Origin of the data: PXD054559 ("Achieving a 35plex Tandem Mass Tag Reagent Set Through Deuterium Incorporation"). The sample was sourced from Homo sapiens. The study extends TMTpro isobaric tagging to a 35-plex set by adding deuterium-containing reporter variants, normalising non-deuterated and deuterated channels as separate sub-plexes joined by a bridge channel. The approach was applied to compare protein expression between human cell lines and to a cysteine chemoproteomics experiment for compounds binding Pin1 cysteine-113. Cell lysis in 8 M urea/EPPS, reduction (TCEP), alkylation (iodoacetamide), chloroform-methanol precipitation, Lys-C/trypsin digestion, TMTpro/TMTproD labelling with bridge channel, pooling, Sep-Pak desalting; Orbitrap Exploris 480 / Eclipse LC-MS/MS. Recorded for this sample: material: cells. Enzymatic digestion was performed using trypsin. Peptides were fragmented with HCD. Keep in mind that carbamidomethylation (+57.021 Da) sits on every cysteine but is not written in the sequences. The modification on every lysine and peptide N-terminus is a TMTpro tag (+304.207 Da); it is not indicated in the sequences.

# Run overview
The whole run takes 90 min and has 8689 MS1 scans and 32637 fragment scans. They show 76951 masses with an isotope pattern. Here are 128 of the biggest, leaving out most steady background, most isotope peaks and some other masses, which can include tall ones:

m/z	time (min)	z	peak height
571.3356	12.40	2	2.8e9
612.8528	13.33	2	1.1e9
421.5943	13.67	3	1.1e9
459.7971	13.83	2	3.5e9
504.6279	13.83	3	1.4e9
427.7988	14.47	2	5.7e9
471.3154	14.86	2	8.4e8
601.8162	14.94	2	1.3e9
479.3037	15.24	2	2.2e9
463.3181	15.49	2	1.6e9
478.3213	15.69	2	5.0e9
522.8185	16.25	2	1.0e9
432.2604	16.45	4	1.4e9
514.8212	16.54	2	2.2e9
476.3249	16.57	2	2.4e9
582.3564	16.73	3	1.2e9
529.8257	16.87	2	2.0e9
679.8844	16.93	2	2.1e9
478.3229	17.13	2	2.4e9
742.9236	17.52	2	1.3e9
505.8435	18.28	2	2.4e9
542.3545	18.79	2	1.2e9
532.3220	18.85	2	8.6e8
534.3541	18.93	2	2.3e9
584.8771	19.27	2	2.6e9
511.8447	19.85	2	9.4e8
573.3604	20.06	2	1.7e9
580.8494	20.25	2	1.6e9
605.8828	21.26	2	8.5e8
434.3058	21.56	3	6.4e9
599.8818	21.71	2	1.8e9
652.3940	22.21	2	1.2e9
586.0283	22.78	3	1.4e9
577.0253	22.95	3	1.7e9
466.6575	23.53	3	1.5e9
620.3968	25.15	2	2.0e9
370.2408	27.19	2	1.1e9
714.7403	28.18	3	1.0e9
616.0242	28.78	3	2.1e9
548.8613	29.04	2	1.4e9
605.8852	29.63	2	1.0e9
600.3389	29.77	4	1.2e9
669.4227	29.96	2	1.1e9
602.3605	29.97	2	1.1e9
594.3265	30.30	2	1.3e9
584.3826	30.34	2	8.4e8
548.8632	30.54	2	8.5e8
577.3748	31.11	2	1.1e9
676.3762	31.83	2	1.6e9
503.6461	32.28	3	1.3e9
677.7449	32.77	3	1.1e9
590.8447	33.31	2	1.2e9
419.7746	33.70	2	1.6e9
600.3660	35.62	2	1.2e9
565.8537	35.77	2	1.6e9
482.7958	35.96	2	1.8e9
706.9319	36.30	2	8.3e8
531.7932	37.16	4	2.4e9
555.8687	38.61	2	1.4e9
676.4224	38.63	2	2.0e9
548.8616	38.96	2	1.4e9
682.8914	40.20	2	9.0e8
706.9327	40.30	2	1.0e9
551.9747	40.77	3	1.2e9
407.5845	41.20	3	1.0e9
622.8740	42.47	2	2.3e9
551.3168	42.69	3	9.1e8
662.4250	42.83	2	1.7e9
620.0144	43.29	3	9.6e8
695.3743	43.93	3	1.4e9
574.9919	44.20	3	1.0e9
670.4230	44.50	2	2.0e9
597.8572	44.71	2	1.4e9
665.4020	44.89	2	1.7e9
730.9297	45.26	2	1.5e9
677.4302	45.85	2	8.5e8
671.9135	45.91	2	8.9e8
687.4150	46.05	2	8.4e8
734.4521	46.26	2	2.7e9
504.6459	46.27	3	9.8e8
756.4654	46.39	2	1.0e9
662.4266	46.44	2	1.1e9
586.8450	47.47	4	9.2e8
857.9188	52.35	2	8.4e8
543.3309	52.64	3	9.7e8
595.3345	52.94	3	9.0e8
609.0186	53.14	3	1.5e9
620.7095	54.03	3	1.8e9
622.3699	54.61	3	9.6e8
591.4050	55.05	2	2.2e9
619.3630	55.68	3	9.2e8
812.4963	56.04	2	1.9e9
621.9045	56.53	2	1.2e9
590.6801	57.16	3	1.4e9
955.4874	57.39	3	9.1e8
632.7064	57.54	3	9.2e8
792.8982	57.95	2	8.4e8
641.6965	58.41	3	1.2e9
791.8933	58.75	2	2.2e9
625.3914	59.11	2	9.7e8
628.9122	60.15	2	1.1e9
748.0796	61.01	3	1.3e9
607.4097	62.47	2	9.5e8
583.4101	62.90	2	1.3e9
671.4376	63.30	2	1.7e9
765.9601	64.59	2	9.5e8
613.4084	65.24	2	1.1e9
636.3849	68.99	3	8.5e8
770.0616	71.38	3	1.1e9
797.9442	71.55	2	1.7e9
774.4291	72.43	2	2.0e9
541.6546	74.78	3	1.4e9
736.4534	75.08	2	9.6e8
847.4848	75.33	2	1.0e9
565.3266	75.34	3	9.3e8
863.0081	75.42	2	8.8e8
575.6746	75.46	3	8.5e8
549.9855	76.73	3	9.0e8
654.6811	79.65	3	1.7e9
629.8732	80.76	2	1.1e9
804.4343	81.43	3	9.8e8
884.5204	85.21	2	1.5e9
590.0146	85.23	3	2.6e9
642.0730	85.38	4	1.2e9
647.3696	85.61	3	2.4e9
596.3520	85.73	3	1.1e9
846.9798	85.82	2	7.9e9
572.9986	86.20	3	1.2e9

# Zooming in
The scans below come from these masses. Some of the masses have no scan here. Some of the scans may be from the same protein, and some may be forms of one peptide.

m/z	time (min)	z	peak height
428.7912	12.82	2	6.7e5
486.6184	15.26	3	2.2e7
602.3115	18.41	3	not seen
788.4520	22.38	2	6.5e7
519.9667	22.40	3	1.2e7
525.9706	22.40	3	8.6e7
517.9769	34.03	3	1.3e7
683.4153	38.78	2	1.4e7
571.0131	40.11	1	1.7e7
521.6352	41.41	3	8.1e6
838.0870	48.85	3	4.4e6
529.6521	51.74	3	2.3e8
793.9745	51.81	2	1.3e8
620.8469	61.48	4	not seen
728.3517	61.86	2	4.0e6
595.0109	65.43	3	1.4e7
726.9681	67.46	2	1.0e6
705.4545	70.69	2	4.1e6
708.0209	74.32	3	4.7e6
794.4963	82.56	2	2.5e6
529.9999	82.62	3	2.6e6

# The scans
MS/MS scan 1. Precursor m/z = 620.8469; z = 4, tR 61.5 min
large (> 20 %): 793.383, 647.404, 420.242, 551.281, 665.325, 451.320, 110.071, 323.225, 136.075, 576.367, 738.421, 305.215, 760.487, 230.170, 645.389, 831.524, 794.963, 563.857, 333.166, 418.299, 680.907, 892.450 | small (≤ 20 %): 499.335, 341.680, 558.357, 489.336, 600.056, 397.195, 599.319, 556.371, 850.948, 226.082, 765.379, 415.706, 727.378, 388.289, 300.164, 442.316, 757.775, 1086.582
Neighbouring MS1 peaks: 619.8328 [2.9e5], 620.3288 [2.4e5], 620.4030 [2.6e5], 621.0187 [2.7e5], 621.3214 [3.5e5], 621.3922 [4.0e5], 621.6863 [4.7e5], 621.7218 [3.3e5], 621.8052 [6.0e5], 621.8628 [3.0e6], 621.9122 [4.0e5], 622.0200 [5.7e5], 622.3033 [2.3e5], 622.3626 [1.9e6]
Best candidate: DMNQVLDAYENKK
Conf.: confident, 99%
Protein: Tryptophan--tRNA ligase, cytoplasmic (WARS1, P23381)
What each peak is: 136.075 (imm(Y)) | 305.215 (whole tag) | 420.242 (b1) | 442.316 (y2++) | 451.320 (y1) | 499.335 (y3++) | 551.281 (b2) | 563.857 (y4++) | 645.389 (y5++) | 665.325 (b3) | 680.907 (y6++) | 738.421 (y7++) | 793.383 (b4) | 794.963 (y8++) | 892.450 (b5)

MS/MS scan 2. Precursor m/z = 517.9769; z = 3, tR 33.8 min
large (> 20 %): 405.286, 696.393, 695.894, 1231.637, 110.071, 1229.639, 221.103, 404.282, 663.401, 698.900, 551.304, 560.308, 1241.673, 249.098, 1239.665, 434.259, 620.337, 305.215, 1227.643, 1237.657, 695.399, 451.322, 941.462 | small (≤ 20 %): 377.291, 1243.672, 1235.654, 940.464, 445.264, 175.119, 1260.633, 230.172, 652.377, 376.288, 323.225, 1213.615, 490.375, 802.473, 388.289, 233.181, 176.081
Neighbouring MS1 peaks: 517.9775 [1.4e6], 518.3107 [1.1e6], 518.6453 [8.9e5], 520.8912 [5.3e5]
Best candidate: EWIRPDK
Conf.: probable, 90%
Protein: Distal membrane-arm assembly complex protein 2 (DMAC2, Q9NW81)
What each peak is: 305.215 (whole tag) | 434.259 (b1) | 445.264 (b4++) | 451.322 (y1) | 551.304 (b6++) | 620.337 (b2) | 663.401 (y3) | 802.473 (y4-NH3)

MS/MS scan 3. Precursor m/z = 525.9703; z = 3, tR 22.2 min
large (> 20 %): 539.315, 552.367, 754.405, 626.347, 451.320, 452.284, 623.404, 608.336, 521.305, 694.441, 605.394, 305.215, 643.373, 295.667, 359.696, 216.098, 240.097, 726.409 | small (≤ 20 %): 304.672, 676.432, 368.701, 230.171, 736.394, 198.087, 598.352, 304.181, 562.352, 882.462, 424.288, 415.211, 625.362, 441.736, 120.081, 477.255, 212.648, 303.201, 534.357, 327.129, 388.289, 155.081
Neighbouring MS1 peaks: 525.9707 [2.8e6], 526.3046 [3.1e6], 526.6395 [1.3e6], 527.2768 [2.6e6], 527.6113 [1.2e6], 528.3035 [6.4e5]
Best candidate: FSSQQAATK
Conf.: confident, 99%
Protein: PC4 and SFRS1-interacting protein (PSIP1, O75475)
What each peak is: 120.081 (imm(F)) | 198.087 (internal-SQ-H2O) | 216.098 (internal-SQ) | 303.201 (y3-H2O++) | 305.215 (whole tag) | 424.288 (a1) | 451.320 (y1) | 452.284 (b1) | 521.305 (b2-H2O) | 534.357 (y2-H2O) | 539.315 (b2) | 552.367 (y2) | 598.352 (a3) | 605.394 (y3-H2O) | 608.336 (b3-H2O) | 623.404 (y3) | 626.347 (b3) | 676.432 (y4-H2O) | 694.441 (y4) | 726.409 (a4) | 736.394 (b4-H2O) | 754.405 (b4) | 882.462 (b5)

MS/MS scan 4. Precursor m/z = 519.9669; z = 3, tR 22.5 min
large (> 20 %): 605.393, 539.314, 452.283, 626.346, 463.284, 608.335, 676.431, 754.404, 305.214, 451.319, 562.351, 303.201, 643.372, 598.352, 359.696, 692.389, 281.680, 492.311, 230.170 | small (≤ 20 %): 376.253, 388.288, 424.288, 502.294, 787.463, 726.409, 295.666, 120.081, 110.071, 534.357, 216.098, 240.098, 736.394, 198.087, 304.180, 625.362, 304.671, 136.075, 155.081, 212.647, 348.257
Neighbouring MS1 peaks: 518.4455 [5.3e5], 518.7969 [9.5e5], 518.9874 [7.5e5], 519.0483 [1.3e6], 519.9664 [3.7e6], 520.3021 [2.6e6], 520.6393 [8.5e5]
Against scan 3, this peptide measures about 18.01 Da lighter. Recurring here: scan 3's b1, b2, b3, b4 and y1. Shifted by that mass: scan 3's y2 to 534.357, y3 to 605.393, y4 to 676.431.
Best candidate: FSSQQAAT[Dehydrated]K
Conf.: probable, 90%
Protein: PC4 and SFRS1-interacting protein (PSIP1, O75475)
What each peak is: 120.081 (imm(F)) | 155.081 (internal-AT[Dehydrated]) | 198.087 (internal-SQ-H2O) | 216.098 (internal-SQ) | 303.201 (y3++) | 305.214 (whole tag) | 424.288 (a1) | 451.319 (y1) | 452.283 (b1) | 534.357 (y2) | 539.314 (b2) | 598.352 (a3) | 605.393 (y3) | 608.335 (b3-H2O) | 626.346 (b3) | 676.431 (y4) | 726.409 (a4) | 736.394 (b4-H2O) | 754.404 (b4) | 787.463 (y5-NH3)

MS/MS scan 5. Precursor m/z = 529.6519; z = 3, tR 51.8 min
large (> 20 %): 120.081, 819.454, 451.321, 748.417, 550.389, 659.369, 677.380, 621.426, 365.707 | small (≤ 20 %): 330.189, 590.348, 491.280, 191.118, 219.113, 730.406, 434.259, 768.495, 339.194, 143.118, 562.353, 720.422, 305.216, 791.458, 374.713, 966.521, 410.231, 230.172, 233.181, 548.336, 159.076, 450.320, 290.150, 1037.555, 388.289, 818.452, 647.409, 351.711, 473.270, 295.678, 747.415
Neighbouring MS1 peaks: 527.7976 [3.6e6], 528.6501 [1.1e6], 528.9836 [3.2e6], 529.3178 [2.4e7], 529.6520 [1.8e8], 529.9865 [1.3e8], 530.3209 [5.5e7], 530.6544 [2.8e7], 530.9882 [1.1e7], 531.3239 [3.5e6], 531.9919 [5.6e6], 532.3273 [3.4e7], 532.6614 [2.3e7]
Best candidate: EGVSAAFAVK
Conf.: confident, 99%
Protein: eIF5-mimic protein 2 (BZW1, Q7L1Q6)
What each peak is: 120.081 (imm(F)) | 159.076 (internal-SA) | 191.118 (internal-AF-CO) | 219.113 (internal-AF) | 290.150 (internal-AAF) | 305.216 (whole tag) | 434.259 (b1) | 451.321 (y1) | 473.270 (b2-H2O) | 491.280 (b2) | 550.389 (y2) | 562.353 (a3) | 590.348 (b3) | 621.426 (y3) | 659.369 (b4-H2O) | 677.380 (b4) | 720.422 (a5) | 730.406 (b5-H2O) | 748.417 (b5) | 768.495 (y4) | 791.458 (a6) | 819.454 (b6) | 966.521 (b7) | 1037.555 (b8)

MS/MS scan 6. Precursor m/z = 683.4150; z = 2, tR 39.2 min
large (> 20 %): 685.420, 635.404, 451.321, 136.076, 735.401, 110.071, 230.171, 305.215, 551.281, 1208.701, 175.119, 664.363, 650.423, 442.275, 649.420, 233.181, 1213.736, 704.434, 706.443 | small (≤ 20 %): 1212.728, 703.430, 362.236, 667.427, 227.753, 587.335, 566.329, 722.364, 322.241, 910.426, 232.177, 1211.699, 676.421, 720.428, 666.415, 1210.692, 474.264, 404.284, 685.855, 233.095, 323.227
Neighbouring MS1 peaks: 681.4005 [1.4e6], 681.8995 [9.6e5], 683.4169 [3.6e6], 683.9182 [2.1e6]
Best candidate: unidentified

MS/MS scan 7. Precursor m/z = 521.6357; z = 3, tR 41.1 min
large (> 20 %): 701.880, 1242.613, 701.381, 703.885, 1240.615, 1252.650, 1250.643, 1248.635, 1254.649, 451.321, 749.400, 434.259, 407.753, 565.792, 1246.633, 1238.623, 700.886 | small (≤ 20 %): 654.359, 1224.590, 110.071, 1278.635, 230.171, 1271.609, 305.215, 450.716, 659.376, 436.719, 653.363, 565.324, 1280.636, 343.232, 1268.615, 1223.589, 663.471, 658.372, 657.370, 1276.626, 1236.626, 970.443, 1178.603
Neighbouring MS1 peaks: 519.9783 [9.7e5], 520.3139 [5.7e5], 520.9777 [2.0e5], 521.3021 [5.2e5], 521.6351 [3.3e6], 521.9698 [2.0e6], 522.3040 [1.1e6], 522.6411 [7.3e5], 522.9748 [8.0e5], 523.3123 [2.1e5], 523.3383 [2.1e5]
Best candidate: EVTDEIVK + a sodium ion in place of a proton (+21.982 Da) (site open)
Conf.: possible, 40%
Protein: Tryptophan--tRNA ligase, cytoplasmic (WARS1, P23381), if the peptide is right
What each peak is: 305.215 (whole tag) | 407.753 (y4++) | 434.259 (b1) | 451.321 (y1) | 565.324 (y7++) | 663.471 (y3) | 749.400 (b4)

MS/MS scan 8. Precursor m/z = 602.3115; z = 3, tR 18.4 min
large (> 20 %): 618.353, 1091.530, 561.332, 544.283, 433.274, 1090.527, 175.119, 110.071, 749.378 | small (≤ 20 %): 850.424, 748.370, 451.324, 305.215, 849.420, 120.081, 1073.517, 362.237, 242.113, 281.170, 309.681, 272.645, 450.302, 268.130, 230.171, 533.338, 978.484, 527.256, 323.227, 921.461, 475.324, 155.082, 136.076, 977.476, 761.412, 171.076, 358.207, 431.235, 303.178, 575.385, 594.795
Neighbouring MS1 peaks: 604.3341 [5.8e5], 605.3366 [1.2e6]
Best candidate: GAQGPP[Oxidation]GATGFP[Oxidation]GAAGR
Conf.: probable, 90%
Protein: Collagen alpha-1(II) chain (COL2A1, P02458)
What each peak is: 120.081 (imm(F)) | 155.082 (internal-GP) | 171.076 (internal-P[Oxidation]G) | 175.119 (y1) | 242.113 (internal-P[Oxidation]GA) | 268.130 (internal-GPP[Oxidation]) | 272.645 (y6++) | 303.178 (y3) | 305.215 (whole tag) | 362.237 (b1) | 431.235 (y5) | 433.274 (b2) | 527.256 (y6-NH3) | 533.338 (a3) | 544.283 (y6) | 561.332 (b3) | 618.353 (b4) | 748.370 (y8) | 849.420 (y9) | 977.476 (y11) | 1090.527 (y12)

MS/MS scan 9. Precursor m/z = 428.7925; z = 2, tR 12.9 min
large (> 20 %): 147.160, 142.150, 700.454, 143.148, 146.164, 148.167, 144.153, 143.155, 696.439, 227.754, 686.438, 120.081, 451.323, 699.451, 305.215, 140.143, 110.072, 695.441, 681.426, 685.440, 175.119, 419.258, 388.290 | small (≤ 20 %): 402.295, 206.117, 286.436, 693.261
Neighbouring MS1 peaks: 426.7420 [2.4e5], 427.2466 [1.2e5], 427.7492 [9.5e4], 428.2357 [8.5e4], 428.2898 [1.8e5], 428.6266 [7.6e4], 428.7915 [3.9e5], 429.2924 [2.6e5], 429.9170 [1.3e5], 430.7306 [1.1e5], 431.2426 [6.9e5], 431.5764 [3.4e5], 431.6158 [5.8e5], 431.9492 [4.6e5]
Best candidate: no reliable match

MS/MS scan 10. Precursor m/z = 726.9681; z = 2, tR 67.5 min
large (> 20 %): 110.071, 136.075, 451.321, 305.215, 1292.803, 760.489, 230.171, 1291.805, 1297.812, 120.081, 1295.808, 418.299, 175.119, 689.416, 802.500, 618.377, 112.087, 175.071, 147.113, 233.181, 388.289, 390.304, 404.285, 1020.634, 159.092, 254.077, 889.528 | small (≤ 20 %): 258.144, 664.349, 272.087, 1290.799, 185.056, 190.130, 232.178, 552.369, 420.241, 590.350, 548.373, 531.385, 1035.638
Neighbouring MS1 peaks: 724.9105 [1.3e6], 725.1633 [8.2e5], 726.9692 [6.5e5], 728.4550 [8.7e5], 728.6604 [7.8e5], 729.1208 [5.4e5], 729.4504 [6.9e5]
Best candidate: no reliable match

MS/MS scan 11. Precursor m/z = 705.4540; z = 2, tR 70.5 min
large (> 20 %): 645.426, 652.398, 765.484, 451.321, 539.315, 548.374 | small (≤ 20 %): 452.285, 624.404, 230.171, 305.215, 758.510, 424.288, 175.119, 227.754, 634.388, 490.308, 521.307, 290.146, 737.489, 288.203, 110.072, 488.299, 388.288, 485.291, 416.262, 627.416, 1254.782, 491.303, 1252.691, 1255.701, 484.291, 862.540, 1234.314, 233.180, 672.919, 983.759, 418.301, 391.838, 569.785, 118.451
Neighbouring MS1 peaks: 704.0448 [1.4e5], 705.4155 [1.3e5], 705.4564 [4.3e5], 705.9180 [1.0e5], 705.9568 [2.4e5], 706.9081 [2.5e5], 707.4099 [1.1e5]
Best candidate: FSILPPK
Conf.: confident, 99%
Protein: Rap guanine nucleotide exchange factor 6 (RAPGEF6, Q8TEU7)
What each peak is: 305.215 (whole tag) | 424.288 (a1) | 451.321 (y1) | 452.285 (b1) | 521.307 (b2-H2O) | 539.315 (b2) | 548.374 (y2) | 624.404 (a3) | 627.416 (y3-H2O) | 634.388 (b3-H2O) | 645.426 (y3) | 652.398 (b3) | 737.489 (a4) | 758.510 (y4) | 765.484 (b4) | 862.540 (b5)

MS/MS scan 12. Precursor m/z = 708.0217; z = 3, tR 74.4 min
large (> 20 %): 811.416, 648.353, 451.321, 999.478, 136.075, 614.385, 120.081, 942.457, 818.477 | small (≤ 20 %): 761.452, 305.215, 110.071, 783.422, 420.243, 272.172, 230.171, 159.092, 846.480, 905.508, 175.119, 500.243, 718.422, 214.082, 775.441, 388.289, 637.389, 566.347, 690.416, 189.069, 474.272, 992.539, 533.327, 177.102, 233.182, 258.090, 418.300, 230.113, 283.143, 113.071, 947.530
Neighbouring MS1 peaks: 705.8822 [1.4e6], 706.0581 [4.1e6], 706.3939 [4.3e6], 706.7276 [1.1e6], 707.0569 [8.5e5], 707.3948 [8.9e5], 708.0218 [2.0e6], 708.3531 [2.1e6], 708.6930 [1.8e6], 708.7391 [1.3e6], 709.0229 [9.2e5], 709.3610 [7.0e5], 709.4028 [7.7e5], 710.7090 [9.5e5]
Best candidate: DLDYMGMSSGFYK
Conf.: confident, 99%
Protein: Tryptophan--tRNA ligase, cytoplasmic (WARS1, P23381)
What each peak is: 120.081 (imm(F)) | 136.075 (imm(Y)) | 189.069 (internal-MG) | 305.215 (whole tag) | 420.243 (b1) | 451.321 (y1) | 533.327 (b2) | 614.385 (y2) | 648.353 (b3) | 761.452 (y3) | 783.422 (a4) | 811.416 (b4) | 818.477 (y4) | 905.508 (y5) | 942.457 (b5) | 992.539 (y6) | 999.478 (b6)

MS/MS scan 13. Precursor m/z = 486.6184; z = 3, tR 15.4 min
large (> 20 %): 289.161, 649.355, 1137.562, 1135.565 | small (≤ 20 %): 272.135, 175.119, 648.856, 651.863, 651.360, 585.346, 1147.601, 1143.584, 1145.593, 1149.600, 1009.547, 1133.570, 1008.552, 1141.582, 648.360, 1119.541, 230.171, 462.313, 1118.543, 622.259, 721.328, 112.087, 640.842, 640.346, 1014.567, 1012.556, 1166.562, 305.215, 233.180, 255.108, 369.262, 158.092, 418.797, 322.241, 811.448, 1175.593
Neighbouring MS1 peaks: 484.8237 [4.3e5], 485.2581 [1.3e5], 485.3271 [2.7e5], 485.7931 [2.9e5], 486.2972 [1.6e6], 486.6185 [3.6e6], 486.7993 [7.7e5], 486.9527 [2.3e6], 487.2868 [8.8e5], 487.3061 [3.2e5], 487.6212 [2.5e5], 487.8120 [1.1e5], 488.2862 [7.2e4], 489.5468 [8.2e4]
Best candidate: KVSMDNR
Conf.: confident, 98%
Protein: eIF5-mimic protein 2 (BZW1, Q7L1Q6)
What each peak is: 112.087 (imm(R-NH3)) | 158.092 (y1-NH3) | 175.119 (y1) | 272.135 (y2-NH3) | 289.161 (y2) | 305.215 (whole tag) | 369.262 (b1++) | 418.797 (b2++) | 462.313 (b3++) | 585.346 (b5++) | 622.259 (y5) | 721.328 (y6)

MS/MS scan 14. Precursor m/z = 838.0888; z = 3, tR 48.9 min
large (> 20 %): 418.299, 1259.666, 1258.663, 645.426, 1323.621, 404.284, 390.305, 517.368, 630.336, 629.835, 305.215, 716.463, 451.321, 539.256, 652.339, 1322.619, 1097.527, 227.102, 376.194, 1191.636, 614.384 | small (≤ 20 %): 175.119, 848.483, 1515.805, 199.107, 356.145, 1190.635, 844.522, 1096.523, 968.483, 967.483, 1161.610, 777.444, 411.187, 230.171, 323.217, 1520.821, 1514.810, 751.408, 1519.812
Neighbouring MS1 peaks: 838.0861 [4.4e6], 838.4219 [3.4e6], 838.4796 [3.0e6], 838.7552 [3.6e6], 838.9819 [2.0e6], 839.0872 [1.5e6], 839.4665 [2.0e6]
Best candidate: VLQAQGSSDPEEESVLYSNR
Conf.: confident, 99%
Protein: Mitochondrial import receptor subunit TOM34 (TOMM34, Q15785)
What each peak is: 175.119 (y1) | 305.215 (whole tag) | 356.145 (internal-PEE) | 376.194 (y3) | 404.284 (b1) | 517.368 (b2) | 539.256 (y4) | 645.426 (b3) | 652.339 (y5) | 716.463 (b4) | 751.408 (y6) | 844.522 (b5) | 967.483 (y8) | 968.483 (y8 iso1) | 1096.523 (y9) | 1190.635 (b9) | 1191.636 (b9 iso1) | 1322.619 (y11)

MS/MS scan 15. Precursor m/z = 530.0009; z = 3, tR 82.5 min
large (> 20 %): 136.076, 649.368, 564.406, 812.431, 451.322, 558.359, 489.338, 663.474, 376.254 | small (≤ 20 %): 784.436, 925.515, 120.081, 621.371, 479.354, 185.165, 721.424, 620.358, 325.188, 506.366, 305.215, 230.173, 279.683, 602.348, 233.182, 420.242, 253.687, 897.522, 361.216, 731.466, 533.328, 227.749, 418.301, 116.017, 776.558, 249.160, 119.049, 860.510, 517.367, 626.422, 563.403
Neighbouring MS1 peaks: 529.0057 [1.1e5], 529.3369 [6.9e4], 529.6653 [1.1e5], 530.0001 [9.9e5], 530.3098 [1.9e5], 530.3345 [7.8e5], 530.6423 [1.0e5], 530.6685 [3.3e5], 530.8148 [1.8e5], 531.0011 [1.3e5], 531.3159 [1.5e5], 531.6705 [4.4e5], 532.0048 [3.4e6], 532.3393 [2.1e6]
Best candidate: ALCYLVLK
Conf.: confident, 99%
Protein: Mitochondrial import receptor subunit TOM34 (TOMM34, Q15785)
What each peak is: 136.076 (imm(Y)) | 305.215 (whole tag) | 376.254 (b1) | 451.322 (y1) | 489.338 (b2) | 564.406 (y2) | 621.371 (a3) | 649.368 (b3) | 663.474 (y3) | 776.558 (y4) | 784.436 (a4) | 812.431 (b4) | 897.522 (a5) | 925.515 (b5)

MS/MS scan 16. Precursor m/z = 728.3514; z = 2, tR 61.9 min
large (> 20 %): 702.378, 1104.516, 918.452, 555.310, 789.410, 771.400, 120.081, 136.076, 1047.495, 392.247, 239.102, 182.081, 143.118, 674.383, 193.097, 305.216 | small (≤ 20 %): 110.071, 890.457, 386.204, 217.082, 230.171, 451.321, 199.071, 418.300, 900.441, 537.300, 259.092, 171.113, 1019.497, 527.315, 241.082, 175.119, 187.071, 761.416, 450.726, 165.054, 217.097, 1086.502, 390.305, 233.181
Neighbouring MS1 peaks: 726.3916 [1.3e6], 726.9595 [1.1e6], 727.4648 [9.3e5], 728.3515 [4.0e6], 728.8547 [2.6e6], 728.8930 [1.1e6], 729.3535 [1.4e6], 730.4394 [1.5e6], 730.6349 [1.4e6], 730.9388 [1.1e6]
Best candidate: SYFSEEGIGY
Conf.: confident, 99%
Protein: Lysosomal acid glucosylceramidase (GBA1, P04062)
What each peak is: 120.081 (imm(F)) | 136.076 (imm(Y)) | 143.118 (internal-GI-CO) | 171.113 (internal-GI) | 182.081 (y1) | 187.071 (internal-EG) | 199.071 (internal-SE-H2O) | 217.082 (internal-SE) | 239.102 (y2) | 241.082 (internal-EE-H2O) | 259.092 (internal-EE) | 305.216 (whole tag) | 392.247 (b1) | 527.315 (a2) | 537.300 (b2-H2O) | 555.310 (b2) | 674.383 (a3) | 702.378 (b3) | 761.416 (a4) | 771.400 (b4-H2O) | 789.410 (b4) | 890.457 (a5) | 900.441 (b5-H2O) | 918.452 (b5) | 1019.497 (a6) | 1047.495 (b6) | 1086.502 (b7-H2O) | 1104.516 (b7)

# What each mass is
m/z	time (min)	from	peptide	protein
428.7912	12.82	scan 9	unknown	-
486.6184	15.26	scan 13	KVSMDNR	BZW1
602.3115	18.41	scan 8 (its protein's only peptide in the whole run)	GAQGPP[Oxidation]GATGFP[Oxidation]GAAGR	COL2A1 (rests on one peptide)
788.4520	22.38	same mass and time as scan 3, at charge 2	FSSQQAATK	PSIP1
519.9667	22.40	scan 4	FSSQQAAT[Dehydrated]K	PSIP1
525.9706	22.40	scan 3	FSSQQAATK	PSIP1
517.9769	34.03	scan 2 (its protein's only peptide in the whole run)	EWIRPDK	DMAC2 (rests on one peptide)
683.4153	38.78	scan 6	unknown	-
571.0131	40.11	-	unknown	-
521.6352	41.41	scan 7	EVTDEIVK with a sodium ion in place of a proton (+21.982 Da) (unlocalised) (only a guess)	WARS1, if the peptide is right
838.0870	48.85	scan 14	VLQAQGSSDPEEESVLYSNR	TOMM34
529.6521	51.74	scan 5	EGVSAAFAVK	BZW1
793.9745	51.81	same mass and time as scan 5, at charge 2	EGVSAAFAVK	BZW1
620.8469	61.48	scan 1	DMNQVLDAYENKK	WARS1
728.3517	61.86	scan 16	SYFSEEGIGY	GBA1
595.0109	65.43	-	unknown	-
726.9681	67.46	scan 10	unknown	-
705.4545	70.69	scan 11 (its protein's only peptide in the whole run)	FSILPPK	RAPGEF6 (rests on one peptide)
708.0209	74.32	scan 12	DLDYMGMSSGFYK	WARS1
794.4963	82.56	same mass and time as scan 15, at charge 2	ALCYLVLK	TOMM34
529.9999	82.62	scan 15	ALCYLVLK	TOMM34

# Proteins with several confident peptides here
- Scans 1 and 12: 2 peptides of Tryptophan--tRNA ligase, cytoplasmic (WARS1, P23381). These scans cover residues 142-154 and 237-249 of its 471 residues. Scan 7 may belong here too.
- Scans 5 and 13: 2 peptides of eIF5-mimic protein 2 (BZW1, Q7L1Q6). These scans cover residues 179-188 and 208-214 of its 419 residues.
- Scans 14 and 15: 2 peptides of Mitochondrial import receptor subunit TOM34 (TOMM34, Q15785). These scans cover residues 38-57 and 234-241 of its 309 residues.